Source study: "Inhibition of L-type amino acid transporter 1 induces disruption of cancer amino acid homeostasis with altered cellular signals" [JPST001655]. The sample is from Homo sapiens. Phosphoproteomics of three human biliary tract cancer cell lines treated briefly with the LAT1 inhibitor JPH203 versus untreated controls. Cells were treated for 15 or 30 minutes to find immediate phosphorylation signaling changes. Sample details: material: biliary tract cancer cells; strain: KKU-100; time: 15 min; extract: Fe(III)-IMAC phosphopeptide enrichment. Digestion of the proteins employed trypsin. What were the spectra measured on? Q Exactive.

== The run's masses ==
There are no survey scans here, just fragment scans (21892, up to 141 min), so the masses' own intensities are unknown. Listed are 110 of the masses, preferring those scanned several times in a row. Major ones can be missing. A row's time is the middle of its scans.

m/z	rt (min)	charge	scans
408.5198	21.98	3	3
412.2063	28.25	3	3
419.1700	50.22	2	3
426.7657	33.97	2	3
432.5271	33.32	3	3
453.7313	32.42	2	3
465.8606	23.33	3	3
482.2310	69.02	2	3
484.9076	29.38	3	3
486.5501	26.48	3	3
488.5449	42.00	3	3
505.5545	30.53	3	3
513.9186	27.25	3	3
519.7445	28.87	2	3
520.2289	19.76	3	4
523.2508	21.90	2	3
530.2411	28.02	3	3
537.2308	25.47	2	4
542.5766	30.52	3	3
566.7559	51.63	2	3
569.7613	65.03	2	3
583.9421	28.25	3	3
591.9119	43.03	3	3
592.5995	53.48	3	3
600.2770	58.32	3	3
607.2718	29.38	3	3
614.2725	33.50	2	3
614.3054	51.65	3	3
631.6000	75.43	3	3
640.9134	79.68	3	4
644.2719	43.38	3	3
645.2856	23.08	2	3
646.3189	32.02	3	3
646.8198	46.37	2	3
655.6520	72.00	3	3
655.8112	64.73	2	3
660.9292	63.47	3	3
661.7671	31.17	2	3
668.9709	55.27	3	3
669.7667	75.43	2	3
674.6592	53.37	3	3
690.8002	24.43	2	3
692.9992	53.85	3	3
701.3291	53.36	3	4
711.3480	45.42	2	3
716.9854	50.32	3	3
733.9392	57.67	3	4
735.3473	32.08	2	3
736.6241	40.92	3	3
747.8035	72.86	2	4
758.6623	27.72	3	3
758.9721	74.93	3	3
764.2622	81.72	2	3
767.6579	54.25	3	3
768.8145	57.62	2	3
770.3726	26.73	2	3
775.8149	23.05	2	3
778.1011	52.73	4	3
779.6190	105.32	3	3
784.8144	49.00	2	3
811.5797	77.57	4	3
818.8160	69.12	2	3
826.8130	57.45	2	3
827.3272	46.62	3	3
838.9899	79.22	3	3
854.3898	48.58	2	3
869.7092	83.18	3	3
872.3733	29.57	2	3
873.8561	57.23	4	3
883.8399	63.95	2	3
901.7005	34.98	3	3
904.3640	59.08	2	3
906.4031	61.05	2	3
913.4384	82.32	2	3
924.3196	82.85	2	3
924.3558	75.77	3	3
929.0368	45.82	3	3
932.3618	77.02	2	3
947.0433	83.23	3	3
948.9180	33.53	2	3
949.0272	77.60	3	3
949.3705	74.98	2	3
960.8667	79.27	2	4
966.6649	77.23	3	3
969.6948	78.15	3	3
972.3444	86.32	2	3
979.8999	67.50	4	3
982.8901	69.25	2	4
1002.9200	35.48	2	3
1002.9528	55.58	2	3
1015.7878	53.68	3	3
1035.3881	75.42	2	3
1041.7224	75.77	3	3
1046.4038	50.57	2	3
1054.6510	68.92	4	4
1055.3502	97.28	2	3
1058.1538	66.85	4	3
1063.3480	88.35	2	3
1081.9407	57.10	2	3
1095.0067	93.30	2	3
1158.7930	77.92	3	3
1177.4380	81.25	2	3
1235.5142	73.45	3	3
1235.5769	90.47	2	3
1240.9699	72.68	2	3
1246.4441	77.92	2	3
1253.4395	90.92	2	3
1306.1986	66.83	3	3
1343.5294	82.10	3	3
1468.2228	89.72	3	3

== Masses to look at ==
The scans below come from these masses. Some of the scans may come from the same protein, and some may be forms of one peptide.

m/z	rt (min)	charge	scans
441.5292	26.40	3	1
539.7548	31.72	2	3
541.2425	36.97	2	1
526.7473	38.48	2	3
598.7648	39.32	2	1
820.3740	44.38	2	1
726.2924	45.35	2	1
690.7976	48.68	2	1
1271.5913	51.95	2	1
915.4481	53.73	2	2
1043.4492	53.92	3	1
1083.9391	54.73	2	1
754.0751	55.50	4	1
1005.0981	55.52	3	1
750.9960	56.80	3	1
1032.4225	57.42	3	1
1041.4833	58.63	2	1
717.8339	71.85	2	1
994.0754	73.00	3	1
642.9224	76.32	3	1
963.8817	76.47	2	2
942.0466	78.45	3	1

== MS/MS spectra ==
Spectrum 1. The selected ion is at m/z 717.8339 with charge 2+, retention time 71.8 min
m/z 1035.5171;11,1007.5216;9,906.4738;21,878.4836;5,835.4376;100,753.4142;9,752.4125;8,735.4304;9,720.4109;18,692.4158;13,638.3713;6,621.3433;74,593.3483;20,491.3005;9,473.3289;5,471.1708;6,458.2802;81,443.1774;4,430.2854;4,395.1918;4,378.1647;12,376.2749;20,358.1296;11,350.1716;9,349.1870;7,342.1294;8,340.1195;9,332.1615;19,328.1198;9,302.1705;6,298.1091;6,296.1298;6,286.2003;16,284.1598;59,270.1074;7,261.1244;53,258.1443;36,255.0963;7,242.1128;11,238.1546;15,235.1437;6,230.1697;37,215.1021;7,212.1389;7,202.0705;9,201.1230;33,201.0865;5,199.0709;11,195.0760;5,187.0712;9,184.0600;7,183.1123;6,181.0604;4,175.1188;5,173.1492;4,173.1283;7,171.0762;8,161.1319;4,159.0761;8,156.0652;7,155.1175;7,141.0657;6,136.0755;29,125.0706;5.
Peak assignments: none made
Plausible peptides: no peptide assigned

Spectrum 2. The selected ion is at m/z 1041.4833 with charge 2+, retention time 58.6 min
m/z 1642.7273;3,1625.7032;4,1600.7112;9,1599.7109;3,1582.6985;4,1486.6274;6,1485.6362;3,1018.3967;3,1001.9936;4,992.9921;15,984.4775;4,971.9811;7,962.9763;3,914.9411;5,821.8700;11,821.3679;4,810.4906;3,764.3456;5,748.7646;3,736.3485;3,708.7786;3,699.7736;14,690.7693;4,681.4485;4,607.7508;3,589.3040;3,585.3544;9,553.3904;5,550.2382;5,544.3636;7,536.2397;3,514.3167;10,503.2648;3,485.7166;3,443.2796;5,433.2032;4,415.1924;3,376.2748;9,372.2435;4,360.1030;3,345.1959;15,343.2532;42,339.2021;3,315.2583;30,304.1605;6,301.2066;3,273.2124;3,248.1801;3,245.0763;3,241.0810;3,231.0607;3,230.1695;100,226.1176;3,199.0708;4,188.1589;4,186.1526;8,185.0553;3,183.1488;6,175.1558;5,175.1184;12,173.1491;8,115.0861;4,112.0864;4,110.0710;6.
Peak assignments: 112.0864 [imm. R-NH3]; 175.1184 [y1]; 230.1695 [intact tag]; 304.1605 [y2]; 315.2583 [a1]; 339.2021 [internal PLQ]; 343.2532 [b1]; 415.1924 [y3-H2O]; 433.2032 [y3]; 553.3904 [b3]; 589.3040 [y4]; 681.4485 [b4]; 810.4906 [b5]; 821.3679 [y13-H3PO4 2+]
Plausible peptides: {"[+229.1629]-LPLQES[+79.9663]EEEEREER": 0.99}
From: Nuclear autoantigen Sp-100 (SP100, P23497)

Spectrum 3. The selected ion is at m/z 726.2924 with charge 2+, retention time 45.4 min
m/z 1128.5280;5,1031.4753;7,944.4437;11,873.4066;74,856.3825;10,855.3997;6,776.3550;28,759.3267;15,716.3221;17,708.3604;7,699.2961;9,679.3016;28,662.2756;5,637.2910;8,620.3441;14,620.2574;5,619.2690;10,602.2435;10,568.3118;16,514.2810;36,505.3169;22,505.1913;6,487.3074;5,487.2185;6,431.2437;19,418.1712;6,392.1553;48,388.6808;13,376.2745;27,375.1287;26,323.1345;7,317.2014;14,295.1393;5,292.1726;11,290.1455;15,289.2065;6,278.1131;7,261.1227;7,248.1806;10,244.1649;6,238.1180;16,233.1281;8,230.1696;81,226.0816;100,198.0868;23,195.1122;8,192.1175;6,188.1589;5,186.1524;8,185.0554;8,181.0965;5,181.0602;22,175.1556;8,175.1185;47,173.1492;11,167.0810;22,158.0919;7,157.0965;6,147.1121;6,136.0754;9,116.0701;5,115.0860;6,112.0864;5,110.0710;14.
Peak assignments: 112.0864 [imm. R-NH3]; 136.0754 [imm. Y]; 158.0919 [y1-NH3]; 175.1185 [y1]; 226.0816 [b2-H3PO4]; 290.1455 [y2]; 323.1345 [b3-H3PO4]; 388.6808 [y6 2+]; 487.2185 [internal PPYE]; 505.1913 [internal PYED]; 602.2435 [internal PPYED]; 662.2756 [y5-NH3]; 679.3016 [y5]; 699.2961 [internal PPPYED]; 759.3267 [y6-NH3]; 776.3550 [y6]; 855.3997 [y7-H2O]; 856.3825 [y7-NH3]; 873.4066 [y7]; 944.4437 [y8]; 1031.4753 [y9]; 1128.5280 [y10]
Plausible peptides: {"[+42.0106]-S[+79.9663]NPSAPPPYEDR": 0.99}
From: Protein lifeguard 3 (TMBIM1, Q969X1)

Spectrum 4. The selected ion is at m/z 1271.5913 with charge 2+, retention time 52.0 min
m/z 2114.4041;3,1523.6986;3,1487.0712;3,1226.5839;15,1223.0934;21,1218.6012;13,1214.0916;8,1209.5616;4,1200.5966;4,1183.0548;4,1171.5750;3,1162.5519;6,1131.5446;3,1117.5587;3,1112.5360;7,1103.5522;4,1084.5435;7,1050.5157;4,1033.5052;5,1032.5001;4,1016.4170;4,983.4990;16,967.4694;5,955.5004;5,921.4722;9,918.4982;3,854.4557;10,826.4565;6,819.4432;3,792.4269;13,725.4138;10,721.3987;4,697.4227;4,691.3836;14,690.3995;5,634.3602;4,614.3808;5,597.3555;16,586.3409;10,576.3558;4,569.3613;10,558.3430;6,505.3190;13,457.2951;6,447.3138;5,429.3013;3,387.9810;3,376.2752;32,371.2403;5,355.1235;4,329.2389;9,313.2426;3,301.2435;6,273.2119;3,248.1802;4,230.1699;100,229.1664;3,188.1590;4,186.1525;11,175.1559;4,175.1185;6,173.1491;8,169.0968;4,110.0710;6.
Peak assignments: 230.1699 [intact tag]; 376.2752 [y1]; 505.3190 [y2]; 597.3555 [b3-H3PO4]; 614.3808 [internal QK[+229.1629]Q]; 634.3602 [y3]; 691.3836 [y4]; 725.4138 [b4-H3PO4]; 792.4269 [y5]; 854.4557 [b5-H3PO4]; 921.4722 [y6]; 983.4990 [b6-H3PO4]; 1032.5001 [y7-H2O]; 1033.5052 [y7-H2O 13C]; 1050.5157 [y7]; 1103.5522 [y8-H2O]; 1112.5360 [b7-H3PO4]; 1200.5966 [y9-H2O]; 1218.6012 [y9]; 1226.5839 [b8-H3PO4]
Plausible peptides: {"[+42.0106]-S[+79.9663]QK[+229.1629]QEEENPAEETGEEK[+229.1629]": 0.90}
From: Alpha-endosulfine (ENSA, O43768)

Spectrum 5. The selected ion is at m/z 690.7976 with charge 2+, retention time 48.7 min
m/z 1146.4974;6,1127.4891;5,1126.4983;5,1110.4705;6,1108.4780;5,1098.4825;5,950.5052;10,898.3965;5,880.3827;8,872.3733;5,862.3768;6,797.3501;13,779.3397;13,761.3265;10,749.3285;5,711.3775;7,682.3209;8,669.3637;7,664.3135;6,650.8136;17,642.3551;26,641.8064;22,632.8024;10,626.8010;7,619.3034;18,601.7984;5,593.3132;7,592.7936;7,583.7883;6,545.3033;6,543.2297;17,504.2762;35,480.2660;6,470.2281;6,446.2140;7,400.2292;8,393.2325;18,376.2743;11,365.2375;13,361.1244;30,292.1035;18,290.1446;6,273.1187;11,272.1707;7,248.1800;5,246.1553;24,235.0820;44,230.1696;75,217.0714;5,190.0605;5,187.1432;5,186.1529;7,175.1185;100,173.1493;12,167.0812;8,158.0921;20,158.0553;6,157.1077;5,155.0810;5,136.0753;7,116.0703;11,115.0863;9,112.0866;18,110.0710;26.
Peak assignments: 112.0866 [imm. R-NH3]; 136.0753 [imm. Y]; 157.1077 [y1-H2O]; 158.0921 [y1-NH3]; 175.1185 [y1]; 230.1696 [intact tag]; 273.1187 [y2-NH3]; 290.1446 [y2]; 365.2375 [a1]; 393.2325 [b1]; 480.2660 [b2]; 504.2762 [y4]; 619.3034 [y5]; 641.8064 [prec-H3PO4 2+]; 664.3135 [b4-H3PO4]; 779.3397 [b5-H3PO4]; 880.3827 [b6-H3PO4]
Plausible peptides: {"[+229.1629]-YSS[+79.9663]DDTLDR": 0.95}
From: Sciellin (SCEL, O95171)

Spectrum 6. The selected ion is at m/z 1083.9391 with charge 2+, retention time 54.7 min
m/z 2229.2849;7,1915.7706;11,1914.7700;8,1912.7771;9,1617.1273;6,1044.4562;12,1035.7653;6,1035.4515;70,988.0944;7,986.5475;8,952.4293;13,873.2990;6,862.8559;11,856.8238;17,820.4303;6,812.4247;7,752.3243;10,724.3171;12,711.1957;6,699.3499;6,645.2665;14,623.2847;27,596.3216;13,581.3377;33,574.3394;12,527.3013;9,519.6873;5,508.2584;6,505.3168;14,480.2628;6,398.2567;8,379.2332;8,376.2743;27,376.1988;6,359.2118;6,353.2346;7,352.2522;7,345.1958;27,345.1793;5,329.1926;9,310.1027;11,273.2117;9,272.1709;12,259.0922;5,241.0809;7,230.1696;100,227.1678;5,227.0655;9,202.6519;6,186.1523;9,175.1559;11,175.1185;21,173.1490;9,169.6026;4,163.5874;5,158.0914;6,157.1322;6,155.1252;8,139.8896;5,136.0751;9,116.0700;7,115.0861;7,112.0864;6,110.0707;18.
Peak assignments: none made
Plausible peptides: no confident match

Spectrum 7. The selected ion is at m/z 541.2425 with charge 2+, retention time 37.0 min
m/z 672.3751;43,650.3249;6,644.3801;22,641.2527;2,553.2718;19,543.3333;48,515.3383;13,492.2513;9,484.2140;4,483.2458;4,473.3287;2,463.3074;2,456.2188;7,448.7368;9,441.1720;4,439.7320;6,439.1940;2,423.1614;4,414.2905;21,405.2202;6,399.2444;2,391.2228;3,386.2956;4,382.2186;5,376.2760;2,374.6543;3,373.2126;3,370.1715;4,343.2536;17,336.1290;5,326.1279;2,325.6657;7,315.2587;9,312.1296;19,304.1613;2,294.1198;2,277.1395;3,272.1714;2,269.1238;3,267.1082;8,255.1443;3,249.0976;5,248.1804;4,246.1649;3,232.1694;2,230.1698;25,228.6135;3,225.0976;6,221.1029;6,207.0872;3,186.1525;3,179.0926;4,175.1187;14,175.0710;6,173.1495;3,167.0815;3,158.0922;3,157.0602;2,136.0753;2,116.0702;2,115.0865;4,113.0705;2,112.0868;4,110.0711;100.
Peak assignments: 110.0711 [imm. H]; 175.0710 [y2-H3PO4]; 230.1698 [intact tag]; 249.0976 [internal EH-H2O]; 267.1082 [internal EH]; 312.1296 [y3-H3PO4]; 315.2587 [a1]; 343.2536 [b1]; 386.2956 [a2]; 405.2202 [b5 2+]; 414.2905 [b2]; 439.7320 [b6-H3PO4 2+]; 441.1720 [y4-H3PO4]; 492.2513 [prec-H3PO4 2+]; 515.3383 [a3]; 543.3333 [b3]; 641.2527 [y6-H3PO4]; 644.3801 [a4]; 672.3751 [b4]
Plausible peptides: {"[+229.1629]-LAEEHS[+79.9663]S": 0.90, "[+229.1629]-LAEEHSS[+79.9663]": 0.10}
The fragments leave the site open.
From: ATP synthase F(1) complex subunit beta, mitochondrial (ATP5F1B, P06576)

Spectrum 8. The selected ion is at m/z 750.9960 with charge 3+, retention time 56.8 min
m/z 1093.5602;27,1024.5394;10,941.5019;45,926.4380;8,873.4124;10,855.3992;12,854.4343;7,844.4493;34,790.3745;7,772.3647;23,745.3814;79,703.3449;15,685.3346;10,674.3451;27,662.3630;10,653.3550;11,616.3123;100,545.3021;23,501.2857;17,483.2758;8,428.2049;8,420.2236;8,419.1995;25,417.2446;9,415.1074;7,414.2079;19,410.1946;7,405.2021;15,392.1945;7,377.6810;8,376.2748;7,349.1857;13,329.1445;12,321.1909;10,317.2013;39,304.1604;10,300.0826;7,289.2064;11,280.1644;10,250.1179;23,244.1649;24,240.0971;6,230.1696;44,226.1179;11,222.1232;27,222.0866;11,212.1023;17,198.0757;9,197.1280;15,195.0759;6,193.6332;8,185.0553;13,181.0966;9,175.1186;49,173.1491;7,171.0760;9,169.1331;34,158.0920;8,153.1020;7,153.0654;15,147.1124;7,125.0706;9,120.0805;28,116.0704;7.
Peak assignments: 158.0920 [y1-NH3]; 169.1331 [internal PV-CO]; 175.1186 [y1]; 197.1280 [internal PV]; 230.1696 [intact tag]; 289.2064 [a1]; 304.1604 [y2]; 317.2013 [b1]; 329.1445 [internal AEQ]; 417.2446 [y3]; 483.2758 [b3-H2O]; 501.2857 [b3]; 545.3021 [y4]; 616.3123 [b4]; 674.3451 [y5]; 685.3346 [b5-H2O]; 703.3449 [b5]; 745.3814 [y6]; 772.3647 [b6-H2O]; 790.3745 [b6]; 844.4493 [y7]; 873.4124 [b7-H2O]; 941.5019 [y8]; 1024.5394 [y9-H3PO4]
Plausible peptides: {"[+229.1629]-SPSDSSTAS[+79.9663]T[+79.9663]PVAEQIER": 0.60, "[+229.1629]-SPSDSST[+79.9663]AST[+79.9663]PVAEQIER": 0.30}
The fragments leave the site open.
From: Drebrin (DBN1, Q16643)

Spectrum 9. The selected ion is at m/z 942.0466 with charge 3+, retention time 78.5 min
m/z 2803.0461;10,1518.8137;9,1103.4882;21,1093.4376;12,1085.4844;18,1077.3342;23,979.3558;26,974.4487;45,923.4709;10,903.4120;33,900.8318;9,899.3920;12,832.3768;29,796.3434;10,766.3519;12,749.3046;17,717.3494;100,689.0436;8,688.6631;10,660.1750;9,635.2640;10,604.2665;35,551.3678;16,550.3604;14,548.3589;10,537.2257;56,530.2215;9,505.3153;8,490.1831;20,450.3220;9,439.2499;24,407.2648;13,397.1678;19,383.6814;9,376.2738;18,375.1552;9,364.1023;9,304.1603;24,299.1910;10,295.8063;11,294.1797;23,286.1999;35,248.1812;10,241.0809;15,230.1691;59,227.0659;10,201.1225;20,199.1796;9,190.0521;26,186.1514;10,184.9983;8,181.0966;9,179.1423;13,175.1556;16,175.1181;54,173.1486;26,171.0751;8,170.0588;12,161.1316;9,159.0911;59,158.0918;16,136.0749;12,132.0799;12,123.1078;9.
Peak assignments: 158.0918 [y1-NH3]; 159.0911 [imm. W]; 175.1181 [y1]; 230.1691 [intact tag]; 304.1603 [y2]; 397.1678 [b1]; 530.2215 [y4-NH3]; 537.2257 [b3-H3PO4]; 604.2665 [y5]; 717.3494 [y6]; 749.3046 [b5-H3PO4]; 832.3768 [y7]; 903.4120 [y8]; 974.4487 [y9]; 979.3558 [b7-H3PO4]; 1077.3342 [b7]; 1085.4844 [y10-H2O]; 1103.4882 [y10]
Plausible peptides: {"[+229.1629]-S[+79.9663]AS[+79.9663]PDDDLGSSNWEAADLGNEER": 0.99}
From: Small acidic protein (SMAP, O00193)

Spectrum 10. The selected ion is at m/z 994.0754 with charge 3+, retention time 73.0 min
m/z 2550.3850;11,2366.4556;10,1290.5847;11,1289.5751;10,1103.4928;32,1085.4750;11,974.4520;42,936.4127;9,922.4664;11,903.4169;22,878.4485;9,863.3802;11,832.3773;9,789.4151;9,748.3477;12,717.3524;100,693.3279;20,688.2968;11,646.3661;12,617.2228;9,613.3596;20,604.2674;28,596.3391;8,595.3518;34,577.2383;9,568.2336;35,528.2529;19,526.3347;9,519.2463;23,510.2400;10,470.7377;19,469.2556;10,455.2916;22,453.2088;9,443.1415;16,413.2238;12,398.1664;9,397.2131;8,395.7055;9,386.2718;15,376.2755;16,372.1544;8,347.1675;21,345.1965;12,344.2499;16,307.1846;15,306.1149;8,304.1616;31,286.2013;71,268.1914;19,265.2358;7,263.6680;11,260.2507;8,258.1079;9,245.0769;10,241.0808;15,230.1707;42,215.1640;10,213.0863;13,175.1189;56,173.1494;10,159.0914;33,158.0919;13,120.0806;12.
Peak assignments: 158.0919 [y1-NH3]; 159.0914 [imm. W]; 175.1189 [y1]; 213.0863 [internal PD]; 230.1707 [intact tag]; 258.1079 [internal AAD]; 263.6680 [b3-H3PO4 2+]; 304.1616 [y2]; 307.1846 [b4-H3PO4 2+]; 347.1675 [b4-H2O 2+]; 386.2718 [b1]; 413.2238 [b6-H3PO4 2+]; 443.1415 [internal PDDD]; 453.2088 [b6-H2O 2+]; 455.2916 [b2-H3PO4]; 470.7377 [b7-H3PO4 2+]; 526.3347 [b3-H3PO4]; 528.2529 [b8-H3PO4 2+]; 568.2336 [b8-H2O 2+]; 577.2383 [b8 2+]; 604.2674 [y5]; 613.3596 [b4-H3PO4]; 693.3279 [b4-H2O]; 717.3524 [y6]; 832.3773 [y7]; 903.4169 [y8]; 974.4520 [y9]; 1085.4750 [y10-H2O]; 1103.4928 [y10]; 1289.5751 [y11]; 1290.5847 [y11 13C]
Plausible peptides: {"[+229.1629]-RS[+79.9663]ASPDDDLGSS[+79.9663]NWEAADLGNEER": 0.50, "[+229.1629]-RS[+79.9663]ASPDDDLGS[+79.9663]SNWEAADLGNEER": 0.40, "[+229.1629]-RS[+79.9663]AS[+79.9663]PDDDLGSSNWEAADLGNEER": 0.05}
The fragments leave the site open.
From: Small acidic protein (SMAP, O00193)

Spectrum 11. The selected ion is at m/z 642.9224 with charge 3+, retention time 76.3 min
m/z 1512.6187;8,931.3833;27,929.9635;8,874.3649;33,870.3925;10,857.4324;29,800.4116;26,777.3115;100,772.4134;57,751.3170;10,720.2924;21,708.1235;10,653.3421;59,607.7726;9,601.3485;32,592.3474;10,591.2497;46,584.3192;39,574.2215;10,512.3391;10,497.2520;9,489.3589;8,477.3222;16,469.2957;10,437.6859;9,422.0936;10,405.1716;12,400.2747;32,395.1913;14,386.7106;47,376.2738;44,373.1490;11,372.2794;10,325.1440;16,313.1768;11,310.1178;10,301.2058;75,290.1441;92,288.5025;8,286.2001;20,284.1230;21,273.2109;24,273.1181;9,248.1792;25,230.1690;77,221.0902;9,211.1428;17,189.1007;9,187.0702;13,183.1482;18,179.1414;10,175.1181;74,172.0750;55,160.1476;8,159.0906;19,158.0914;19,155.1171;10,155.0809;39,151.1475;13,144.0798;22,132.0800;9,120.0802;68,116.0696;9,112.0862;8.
Peak assignments: 112.0862 [imm. R-NH3]; 120.0802 [imm. F]; 155.0809 [internal GP]; 158.0914 [y1-NH3]; 159.0906 [imm. W]; 175.1181 [y1]; 187.0702 [internal GE]; 230.1690 [intact tag]; 273.1181 [y2-NH3]; 273.2109 [a1]; 284.1230 [internal PGE]; 290.1441 [y2]; 301.2058 [b1]; 372.2794 [a2]; 373.1490 [internal GEW]; 400.2747 [b2]; 405.1716 [y3]; 437.6859 [y7 2+]; 469.2957 [b3-H3PO4]; 574.2215 [y4-NH3]; 584.3192 [b4-H3PO4]; 591.2497 [y4]; 720.2924 [y5]; 751.3170 [b5-H3PO4]; 777.3115 [y6]; 874.3649 [y7]; 931.3833 [y8]
Plausible peptides: {"[+229.1629]-AVS[+79.9663]DS[+79.9663]FGPGEWDDR": 0.99}
From: Protein lifeguard 3 (TMBIM1, Q969X1)

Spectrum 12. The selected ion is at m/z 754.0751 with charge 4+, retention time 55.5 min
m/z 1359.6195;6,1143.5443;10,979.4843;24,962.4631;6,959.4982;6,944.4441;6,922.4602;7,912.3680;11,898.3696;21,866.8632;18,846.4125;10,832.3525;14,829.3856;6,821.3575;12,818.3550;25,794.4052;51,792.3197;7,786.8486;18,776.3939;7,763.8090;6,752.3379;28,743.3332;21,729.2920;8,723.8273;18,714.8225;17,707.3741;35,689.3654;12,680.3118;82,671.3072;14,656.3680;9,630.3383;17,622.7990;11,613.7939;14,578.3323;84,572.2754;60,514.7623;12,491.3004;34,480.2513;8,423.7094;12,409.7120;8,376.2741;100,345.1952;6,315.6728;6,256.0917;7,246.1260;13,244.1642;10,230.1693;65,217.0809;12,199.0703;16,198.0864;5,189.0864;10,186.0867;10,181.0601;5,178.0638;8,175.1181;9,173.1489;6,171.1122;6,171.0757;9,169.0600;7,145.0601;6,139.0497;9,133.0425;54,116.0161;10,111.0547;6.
Peak assignments: 133.0425 [imm. C(cam)]; 145.0601 [internal SG]; 171.1122 [internal LG]; 186.0867 [internal GQ]; 189.0864 [internal SE-CO]; 199.0703 [internal SE-H2O]; 217.0809 [internal SE]; 230.1693 [intact tag]; 315.6728 [b3 2+]; 376.2741 [y1]; 423.7094 [b5 2+]; 480.2513 [b6 2+]; 491.3004 [y2]; 514.7623 [b7-H3PO4 2+]; 572.2754 [b8-H3PO4 2+]; 578.3323 [y3]; 622.7990 [b9-H3PO4 2+]; 630.3383 [b3]; 680.3118 [b10-H3PO4 2+]; 689.3654 [y4-H2O]; 707.3741 [y4]; 723.8273 [b11-H3PO4 2+]; 752.3379 [b12-H3PO4 2+]; 763.8090 [b11-H2O 2+]; 776.3939 [y5-H2O]; 792.3197 [b12-H2O 2+]; 794.4052 [y5]; 829.3856 [b5-NH3]; 832.3525 [b13-H3PO4 2+]; 846.4125 [b5]; 912.3680 [b14-H3PO4 2+]; 922.4602 [y6]; 959.4982 [b6]; 962.4631 [y7-NH3]; 979.4843 [y7]; 1143.5443 [b8-H3PO4]; 1359.6195 [b10-H3PO4]
Plausible peptides: {"[+229.1629]-ERDSELS[+79.9663]DTDSGC[+57.0215]C[+57.0215]LGQSESDK[+229.1629]": 0.98}
From: E3 ubiquitin-protein ligase UHRF1 (UHRF1, Q96T88)

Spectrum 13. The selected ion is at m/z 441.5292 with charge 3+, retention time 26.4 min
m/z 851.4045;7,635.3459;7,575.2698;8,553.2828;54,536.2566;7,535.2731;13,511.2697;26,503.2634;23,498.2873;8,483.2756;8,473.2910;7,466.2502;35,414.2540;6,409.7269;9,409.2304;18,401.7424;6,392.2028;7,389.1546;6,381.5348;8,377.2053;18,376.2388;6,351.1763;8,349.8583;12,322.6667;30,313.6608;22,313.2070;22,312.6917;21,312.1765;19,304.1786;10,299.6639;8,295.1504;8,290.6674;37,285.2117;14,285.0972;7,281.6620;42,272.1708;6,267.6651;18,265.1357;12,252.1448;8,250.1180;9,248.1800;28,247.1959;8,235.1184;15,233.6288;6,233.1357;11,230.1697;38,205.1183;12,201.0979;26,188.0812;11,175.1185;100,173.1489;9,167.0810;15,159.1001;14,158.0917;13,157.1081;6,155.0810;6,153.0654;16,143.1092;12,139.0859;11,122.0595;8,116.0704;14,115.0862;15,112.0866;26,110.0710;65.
Peak assignments: 110.0710 [imm. H]; 112.0866 [imm. R-NH3]; 157.1081 [y1-H2O]; 158.0917 [y1-NH3]; 175.1185 [y1]; 205.1183 [y3 2+]; 230.1697 [intact tag]; 233.6288 [y4 2+]; 295.1504 [y2-NH3]; 312.1765 [y2]; 377.2053 [b1]; 392.2028 [y3-NH3]; 409.2304 [y3]; 466.2502 [y4]; 535.2731 [y5-H2O]; 536.2566 [y5-NH3]; 553.2828 [y5]; 575.2698 [b3-H3PO4]
Plausible peptides: {"[+229.1629]-M[+15.9949]ES[+79.9663]PSGPHR": 0.95}
From: Microtubule-associated serine/threonine-protein kinase 2 (MAST2, Q6P0Q8)

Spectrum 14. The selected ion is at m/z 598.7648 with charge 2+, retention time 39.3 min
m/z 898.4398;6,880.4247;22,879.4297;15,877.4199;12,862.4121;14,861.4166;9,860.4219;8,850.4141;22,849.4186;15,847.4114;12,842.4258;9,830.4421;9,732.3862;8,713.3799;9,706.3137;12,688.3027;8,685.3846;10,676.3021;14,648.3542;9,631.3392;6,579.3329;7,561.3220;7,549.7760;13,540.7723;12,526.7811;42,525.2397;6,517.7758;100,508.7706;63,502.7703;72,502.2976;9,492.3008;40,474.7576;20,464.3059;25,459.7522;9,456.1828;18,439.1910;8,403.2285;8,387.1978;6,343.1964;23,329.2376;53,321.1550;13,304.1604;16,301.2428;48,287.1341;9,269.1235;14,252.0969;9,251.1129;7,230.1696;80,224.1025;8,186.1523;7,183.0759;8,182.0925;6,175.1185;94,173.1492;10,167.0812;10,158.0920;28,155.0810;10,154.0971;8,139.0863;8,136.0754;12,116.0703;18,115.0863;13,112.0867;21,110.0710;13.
Peak assignments: 112.0867 [imm. R-NH3]; 136.0754 [imm. Y]; 158.0920 [y1-NH3]; 175.1185 [y1]; 230.1696 [intact tag]; 287.1341 [y2-NH3]; 301.2428 [a1]; 304.1604 [y2]; 329.2376 [b1]; 387.1978 [y3-CH4SO]; 464.3059 [a2]; 492.3008 [b2]; 549.7760 [prec-H3PO4 2+]; 561.3220 [b3-H2O]; 579.3329 [b3]; 648.3542 [b4-H3PO4]
Plausible peptides: {"[+229.1629]-VYSS[+79.9663]M[+15.9949]ER": 0.80, "[+229.1629]-VYS[+79.9663]SM[+15.9949]ER": 0.15}
The fragments leave the site open.
From: Microtubule-associated serine/threonine-protein kinase 2 (MAST2, Q6P0Q8)

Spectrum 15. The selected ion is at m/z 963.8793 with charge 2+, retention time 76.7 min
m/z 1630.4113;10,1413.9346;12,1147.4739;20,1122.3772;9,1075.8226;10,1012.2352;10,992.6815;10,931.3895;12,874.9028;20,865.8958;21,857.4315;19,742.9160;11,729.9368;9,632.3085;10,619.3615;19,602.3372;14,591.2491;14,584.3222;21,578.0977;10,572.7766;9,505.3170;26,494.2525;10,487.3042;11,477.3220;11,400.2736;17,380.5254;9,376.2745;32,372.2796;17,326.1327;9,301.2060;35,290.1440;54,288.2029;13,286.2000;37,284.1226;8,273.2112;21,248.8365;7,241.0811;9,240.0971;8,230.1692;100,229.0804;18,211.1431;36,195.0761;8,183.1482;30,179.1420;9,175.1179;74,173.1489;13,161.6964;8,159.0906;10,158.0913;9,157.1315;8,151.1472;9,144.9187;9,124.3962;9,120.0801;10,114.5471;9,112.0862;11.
The same neutral mass as scan 11, in a different charge state and at about the same time. Recurring here: that scan's b1, b2, y1, y2, y4 and y8.
Peak assignments: 112.0862 [imm. R-NH3]; 120.0801 [imm. F]; 158.0913 [y1-NH3]; 159.0906 [imm. W]; 175.1179 [y1]; 230.1692 [intact tag]; 273.2112 [a1]; 284.1226 [internal PGE]; 290.1440 [y2]; 301.2060 [b1]; 372.2796 [a2]; 400.2736 [b2]; 584.3222 [b4-H3PO4]; 591.2491 [y4]; 931.3895 [y8]; 1147.4739 [y10-H3PO4]
Plausible peptides: {"[+229.1629]-AVS[+79.9663]DS[+79.9663]FGPGEWDDR": 0.99}
From: Protein lifeguard 3 (TMBIM1, Q969X1)

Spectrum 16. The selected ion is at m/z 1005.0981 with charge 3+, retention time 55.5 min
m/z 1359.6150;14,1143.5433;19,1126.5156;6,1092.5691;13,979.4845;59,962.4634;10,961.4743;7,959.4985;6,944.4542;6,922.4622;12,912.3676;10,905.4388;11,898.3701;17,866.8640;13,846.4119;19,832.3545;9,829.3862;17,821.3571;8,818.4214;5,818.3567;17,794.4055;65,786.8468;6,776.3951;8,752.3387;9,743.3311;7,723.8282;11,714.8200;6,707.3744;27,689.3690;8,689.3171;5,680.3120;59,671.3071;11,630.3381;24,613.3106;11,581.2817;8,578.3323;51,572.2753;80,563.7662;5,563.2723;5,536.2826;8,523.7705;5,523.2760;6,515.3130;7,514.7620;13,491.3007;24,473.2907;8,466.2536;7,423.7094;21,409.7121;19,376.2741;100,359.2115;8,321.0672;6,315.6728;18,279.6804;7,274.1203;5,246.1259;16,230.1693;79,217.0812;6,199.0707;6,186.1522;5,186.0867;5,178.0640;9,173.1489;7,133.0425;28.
The same neutral mass as scan 12, in a different charge state and at about the same time. Shared peaks include scan 12's b6, y1, y2, y3, y4, y5, y6 and y7.
Peak assignments: 133.0425 [imm. C(cam)]; 186.0867 [internal GQ]; 199.0707 [internal SE-H2O]; 217.0812 [internal SE]; 230.1693 [intact tag]; 246.1259 [internal C[+57.0215]L-CO]; 274.1203 [internal C[+57.0215]L]; 315.6728 [b3 2+]; 321.0672 [internal C[+57.0215]C[+57.0215]]; 359.2115 [b1]; 376.2741 [y1]; 423.7094 [b5 2+]; 473.2907 [y2-H2O]; 491.3007 [y2]; 514.7620 [b7-H3PO4 2+]; 515.3130 [b2]; 572.2753 [b8-H3PO4 2+]; 578.3323 [y3]; 613.3106 [b3-NH3]; 630.3381 [b3]; 680.3120 [b10-H3PO4 2+]; 689.3690 [y4-H2O]; 707.3744 [y4]; 723.8282 [b11-H3PO4 2+]; 752.3387 [b12-H3PO4 2+]; 776.3951 [y5-H2O]; 794.4055 [y5]; 818.4214 [a5]; 829.3862 [b5-NH3]; 832.3545 [b13-H3PO4 2+]; 846.4119 [b5]; 905.4388 [y6-NH3]; 912.3676 [b14-H3PO4 2+]; 922.4622 [y6]; 959.4985 [b6]; 961.4743 [y7-H2O]; 962.4634 [y7-NH3]; 979.4845 [y7]; 1092.5691 [y8]; 1143.5433 [b8-H3PO4]; 1359.6150 [b10-H3PO4]
Plausible peptides: {"[+229.1629]-ERDSELS[+79.9663]DTDSGC[+57.0215]C[+57.0215]LGQSESDK[+229.1629]": 0.95}
From: E3 ubiquitin-protein ligase UHRF1 (UHRF1, Q96T88)

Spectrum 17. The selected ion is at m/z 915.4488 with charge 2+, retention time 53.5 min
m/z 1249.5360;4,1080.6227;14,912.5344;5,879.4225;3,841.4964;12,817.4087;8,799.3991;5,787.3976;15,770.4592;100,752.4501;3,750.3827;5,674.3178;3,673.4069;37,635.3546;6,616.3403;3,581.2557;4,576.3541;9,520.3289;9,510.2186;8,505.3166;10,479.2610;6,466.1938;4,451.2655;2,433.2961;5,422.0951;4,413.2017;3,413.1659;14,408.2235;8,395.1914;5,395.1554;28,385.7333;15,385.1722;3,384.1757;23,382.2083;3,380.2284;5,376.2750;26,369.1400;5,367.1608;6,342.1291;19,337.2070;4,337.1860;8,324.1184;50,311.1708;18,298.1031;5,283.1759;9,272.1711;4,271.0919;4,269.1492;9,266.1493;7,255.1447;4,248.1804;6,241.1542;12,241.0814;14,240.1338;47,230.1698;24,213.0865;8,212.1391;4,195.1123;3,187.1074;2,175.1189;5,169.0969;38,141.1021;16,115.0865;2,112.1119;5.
Peak assignments: 230.1698 [intact tag]; 240.1338 [internal APA]; 241.0814 [b2-H3PO4]; 266.1493 [internal APP]; 311.1708 [internal APAA]; 337.1860 [internal PAAP]; 342.1291 [b3-H3PO4]; 376.2750 [y1]; 395.1914 [internal PPAE]; 408.2235 [internal PAAPA]; 413.1659 [b4-H3PO4]; 422.0951 [b3-H2O]; 479.2610 [internal PAAPAA]; 505.3166 [y2]; 510.2186 [b5-H3PO4]; 576.3541 [y3]; 581.2557 [b6-H3PO4]; 673.4069 [y4]; 752.4501 [y5-H2O]; 770.4592 [y5]; 841.4964 [y6]; 912.5344 [y7]; 1080.6227 [y9]
Plausible peptides: {"[+42.0106]-S[+79.9663]ETAPAAPAAAPPAEK[+229.1629]": 0.85, "[+42.0106]-SET[+79.9663]APAAPAAAPPAEK[+229.1629]": 0.10}
The fragments leave the site open.
From: Histone H1.2 (H1-2, P16403)

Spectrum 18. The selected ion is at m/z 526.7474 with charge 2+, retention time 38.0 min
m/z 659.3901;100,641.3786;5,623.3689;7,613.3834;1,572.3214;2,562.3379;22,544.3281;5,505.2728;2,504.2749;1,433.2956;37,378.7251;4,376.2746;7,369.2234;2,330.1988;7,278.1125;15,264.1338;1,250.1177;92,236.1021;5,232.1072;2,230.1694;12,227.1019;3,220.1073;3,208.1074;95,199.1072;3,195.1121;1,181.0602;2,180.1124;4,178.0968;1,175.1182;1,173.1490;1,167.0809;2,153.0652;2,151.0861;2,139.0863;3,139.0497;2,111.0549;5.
Peak assignments: 195.1121 [internal PP]; 199.1072 [internal PE-CO]; 227.1019 [internal PE]; 230.1694 [intact tag]; 330.1988 [y4 2+]; 376.2746 [y1]; 378.7251 [y5 2+]; 433.2956 [y2]; 544.3281 [y3-H2O]; 562.3379 [y3]; 641.3786 [y4-H2O]; 659.3901 [y4]
Plausible peptides: {"[+42.0106]-SS[+79.9663]PPEGK[+229.1629]": 0.90, "[+42.0106]-S[+79.9663]SPPEGK[+229.1629]": 0.10}
The fragments leave the site open.
From: Death-associated protein 1 (DAP, P51397)

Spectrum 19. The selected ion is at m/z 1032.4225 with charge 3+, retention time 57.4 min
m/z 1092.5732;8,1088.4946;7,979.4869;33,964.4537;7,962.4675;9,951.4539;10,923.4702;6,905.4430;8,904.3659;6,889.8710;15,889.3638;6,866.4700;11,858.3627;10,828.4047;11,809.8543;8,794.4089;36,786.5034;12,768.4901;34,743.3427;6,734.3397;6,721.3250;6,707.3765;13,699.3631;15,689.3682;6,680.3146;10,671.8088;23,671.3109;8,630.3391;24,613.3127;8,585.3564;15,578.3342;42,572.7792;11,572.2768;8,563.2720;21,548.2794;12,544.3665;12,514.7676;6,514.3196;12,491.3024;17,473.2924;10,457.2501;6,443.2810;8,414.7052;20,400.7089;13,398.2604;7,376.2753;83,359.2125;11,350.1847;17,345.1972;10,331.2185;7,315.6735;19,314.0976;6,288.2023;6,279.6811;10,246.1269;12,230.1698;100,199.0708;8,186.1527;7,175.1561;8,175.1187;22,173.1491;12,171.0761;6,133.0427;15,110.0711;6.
Peak assignments: 133.0427 [imm. C(cam)]; 230.1698 [intact tag]; 315.6735 [b3 2+]; 331.2185 [a1]; 350.1847 [b4-H3PO4 2+]; 359.2125 [b1]; 376.2753 [y1]; 414.7052 [b5-H3PO4 2+]; 473.2924 [y2-H2O]; 491.3024 [y2]; 514.7676 [b7-H3PO4 2+]; 572.2768 [b8-H3PO4 2+]; 572.7792 [b8-H3PO4 2+ 13C]; 578.3342 [y3]; 613.3127 [b3-NH3]; 630.3391 [b3]; 680.3146 [b10-H3PO4 2+]; 689.3682 [y4-H2O]; 699.3631 [b4-H3PO4]; 707.3765 [y4]; 794.4089 [y5]; 828.4047 [b5-H3PO4]; 905.4430 [y6-NH3]; 962.4675 [y7-NH3]; 979.4869 [y7]; 1092.5732 [y8]
Plausible peptides: {"[+229.1629]-ERDS[+79.9663]ELSDTDS[+79.9663]GC[+57.0215]C[+57.0215]LGQSESDK[+229.1629] picked at isotope +2": 0.90, "[+229.1629]-ERDS[+79.9663]ELSDT[+79.9663]DSGC[+57.0215]C[+57.0215]LGQSESDK[+229.1629] picked at isotope +2": 0.05}
The fragments leave the site open.
From: E3 ubiquitin-protein ligase UHRF1 (UHRF1, Q96T88)

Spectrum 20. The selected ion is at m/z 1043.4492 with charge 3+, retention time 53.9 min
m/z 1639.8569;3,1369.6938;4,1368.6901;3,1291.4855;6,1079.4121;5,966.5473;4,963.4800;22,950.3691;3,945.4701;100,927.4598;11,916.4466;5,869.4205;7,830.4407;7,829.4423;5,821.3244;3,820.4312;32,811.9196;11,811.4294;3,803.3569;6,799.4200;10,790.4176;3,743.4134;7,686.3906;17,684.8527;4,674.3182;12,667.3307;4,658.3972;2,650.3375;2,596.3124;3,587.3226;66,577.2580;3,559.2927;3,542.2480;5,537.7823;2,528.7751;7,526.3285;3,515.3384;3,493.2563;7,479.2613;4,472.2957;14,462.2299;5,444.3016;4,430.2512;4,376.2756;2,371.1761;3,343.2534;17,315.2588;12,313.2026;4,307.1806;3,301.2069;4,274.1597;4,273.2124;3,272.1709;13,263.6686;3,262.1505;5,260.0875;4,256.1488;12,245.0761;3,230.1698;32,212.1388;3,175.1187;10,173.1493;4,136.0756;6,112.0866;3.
Peak assignments: 112.0866 [imm. R-NH3]; 136.0756 [imm. Y]; 175.1187 [y1]; 230.1698 [intact tag]; 262.1505 [y2]; 462.2299 [y4]; 577.2580 [y5]; 821.3244 [y7]; 950.3691 [y8]; 1079.4121 [y9]; 1291.4855 [y11]
Plausible peptides: {"[+229.1629]-FTRRASVC[+57.0215]AEAY[+79.9663]NPDEEEDDAESR picked at isotope +2": 0.40, "[+229.1629]-FTRRAS[+79.9663]VC[+57.0215]AEAYNPDEEEDDAESR picked at isotope +2": 0.35, "[+229.1629]-FT[+79.9663]RRASVC[+57.0215]AEAYNPDEEEDDAESR picked at isotope +2": 0.10}
The fragments leave the site open.
From: cAMP-dependent protein kinase type II-beta regulatory subunit (PRKAR2B, P31323)

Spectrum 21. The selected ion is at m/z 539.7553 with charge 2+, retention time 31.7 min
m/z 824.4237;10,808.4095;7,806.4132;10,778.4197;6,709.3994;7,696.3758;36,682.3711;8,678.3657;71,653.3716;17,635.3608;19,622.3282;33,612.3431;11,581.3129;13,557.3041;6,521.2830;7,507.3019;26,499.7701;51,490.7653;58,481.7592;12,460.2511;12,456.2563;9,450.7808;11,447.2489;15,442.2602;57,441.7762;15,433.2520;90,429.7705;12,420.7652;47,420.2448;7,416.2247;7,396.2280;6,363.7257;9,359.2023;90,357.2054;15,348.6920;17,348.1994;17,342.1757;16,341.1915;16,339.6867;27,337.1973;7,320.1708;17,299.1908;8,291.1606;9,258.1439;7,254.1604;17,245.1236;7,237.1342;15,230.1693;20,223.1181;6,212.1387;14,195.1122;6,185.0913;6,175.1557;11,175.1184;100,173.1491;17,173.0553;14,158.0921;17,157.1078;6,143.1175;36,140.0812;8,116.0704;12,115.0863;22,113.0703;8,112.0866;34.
Peak assignments: none made
Plausible peptides: none found

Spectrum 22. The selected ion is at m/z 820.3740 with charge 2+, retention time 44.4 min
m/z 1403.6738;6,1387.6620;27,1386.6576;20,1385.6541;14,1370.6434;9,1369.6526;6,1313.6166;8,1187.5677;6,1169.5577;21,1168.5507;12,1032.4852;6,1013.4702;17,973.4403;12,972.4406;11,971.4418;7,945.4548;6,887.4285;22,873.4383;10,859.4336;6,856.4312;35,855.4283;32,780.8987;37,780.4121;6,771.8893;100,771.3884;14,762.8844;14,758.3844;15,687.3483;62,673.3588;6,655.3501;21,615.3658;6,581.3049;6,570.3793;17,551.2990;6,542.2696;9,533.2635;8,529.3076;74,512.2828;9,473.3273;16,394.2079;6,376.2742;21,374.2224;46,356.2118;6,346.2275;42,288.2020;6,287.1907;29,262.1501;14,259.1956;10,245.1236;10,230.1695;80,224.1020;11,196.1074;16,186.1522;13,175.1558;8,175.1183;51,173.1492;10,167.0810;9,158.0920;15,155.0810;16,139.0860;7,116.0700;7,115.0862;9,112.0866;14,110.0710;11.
Peak assignments: 112.0866 [imm. R-NH3]; 155.0810 [internal PG]; 158.0920 [y1-NH3]; 175.1183 [y1]; 230.1695 [intact tag]; 245.1236 [y2-NH3]; 259.1956 [a1]; 262.1501 [y2]; 287.1907 [b1]; 346.2275 [a2]; 356.2118 [b2-H2O]; 374.2224 [b2]; 512.2828 [y5-NH3]; 529.3076 [y5]; 655.3501 [y7-H3PO4]; 687.3483 [b5]; 758.3844 [b6]; 771.3884 [prec-H3PO4 2+]; 855.4283 [y9-H3PO4]; 859.4336 [a7]; 887.4285 [b7]; 1013.4702 [b9-H3PO4]; 1168.5507 [y12-H3PO4]
Plausible peptides: {"[+229.1629]-GSPTDAEGS[+79.9663]PGLSR": 0.90}
From: Rho guanine nucleotide exchange factor 40 (ARHGEF40, Q8TER5)

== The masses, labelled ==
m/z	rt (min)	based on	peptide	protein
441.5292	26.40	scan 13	[+229.1629]-M[+15.9949]ES[+79.9663]PSGPHR	MAST2
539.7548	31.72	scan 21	unknown	-
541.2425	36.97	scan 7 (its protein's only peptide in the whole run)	[+229.1629]-LAEEHS[+79.9663]S (site uncertain)	ATP5F1B (rests on one peptide)
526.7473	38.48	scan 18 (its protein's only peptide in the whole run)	[+42.0106]-SS[+79.9663]PPEGK[+229.1629] (site uncertain)	DAP (rests on one peptide)
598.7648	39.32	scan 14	[+229.1629]-VYSS[+79.9663]M[+15.9949]ER (site uncertain)	MAST2
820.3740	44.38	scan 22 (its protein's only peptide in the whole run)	[+229.1629]-GSPTDAEGS[+79.9663]PGLSR	ARHGEF40 (rests on one peptide)
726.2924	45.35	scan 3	[+42.0106]-S[+79.9663]NPSAPPPYEDR	TMBIM1
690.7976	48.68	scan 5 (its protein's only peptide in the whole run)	[+229.1629]-YSS[+79.9663]DDTLDR	SCEL (rests on one peptide)
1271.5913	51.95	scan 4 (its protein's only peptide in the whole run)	[+42.0106]-S[+79.9663]QK[+229.1629]QEEENPAEETGEEK[+229.1629]	ENSA (rests on one peptide)
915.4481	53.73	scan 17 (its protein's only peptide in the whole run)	[+42.0106]-S[+79.9663]ETAPAAPAAAPPAEK[+229.1629] (site uncertain)	H1-2 (rests on one peptide)
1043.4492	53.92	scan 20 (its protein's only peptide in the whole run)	[+229.1629]-FTRRASVC[+57.0215]AEAY[+79.9663]NPDEEEDDAESR picked at isotope +2 (site uncertain)	PRKAR2B (rests on one peptide)
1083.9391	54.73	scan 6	unknown	-
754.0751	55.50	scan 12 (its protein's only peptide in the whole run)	[+229.1629]-ERDSELS[+79.9663]DTDSGC[+57.0215]C[+57.0215]LGQSESDK[+229.1629]	UHRF1 (rests on one peptide)
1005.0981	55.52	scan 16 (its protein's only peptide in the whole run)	[+229.1629]-ERDSELS[+79.9663]DTDSGC[+57.0215]C[+57.0215]LGQSESDK[+229.1629]	UHRF1 (rests on one peptide)
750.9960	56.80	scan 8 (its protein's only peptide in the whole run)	[+229.1629]-SPSDSSTAS[+79.9663]T[+79.9663]PVAEQIER (site uncertain)	DBN1 (rests on one peptide)
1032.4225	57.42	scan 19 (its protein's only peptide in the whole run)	[+229.1629]-ERDS[+79.9663]ELSDTDS[+79.9663]GC[+57.0215]C[+57.0215]LGQSESDK[+229.1629] picked at isotope +2 (site uncertain)	UHRF1 (rests on one peptide)
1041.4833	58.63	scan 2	[+229.1629]-LPLQES[+79.9663]EEEEREER	SP100
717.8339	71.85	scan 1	unknown	-
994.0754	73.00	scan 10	[+229.1629]-RS[+79.9663]ASPDDDLGSS[+79.9663]NWEAADLGNEER (site uncertain)	SMAP
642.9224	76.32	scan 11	[+229.1629]-AVS[+79.9663]DS[+79.9663]FGPGEWDDR	TMBIM1
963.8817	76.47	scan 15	[+229.1629]-AVS[+79.9663]DS[+79.9663]FGPGEWDDR	TMBIM1
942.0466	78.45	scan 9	[+229.1629]-S[+79.9663]AS[+79.9663]PDDDLGSSNWEAADLGNEER	SMAP

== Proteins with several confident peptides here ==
- Scans 3, 11 and 15: 2 peptides of Protein lifeguard 3 (TMBIM1, Q969X1). These scans cover residues 2-13 and 79-92 of its 311 residues.
- Scans 9 and 10: 2 peptides of Small acidic protein (SMAP, O00193). These scans cover residues 14-37 of its 183 residues.
- Scans 13 and 14: 2 peptides of Microtubule-associated serine/threonine-protein kinase 2 (MAST2, Q6P0Q8). These scans cover residues 852-858 and 1573-1581 of its 1798 residues.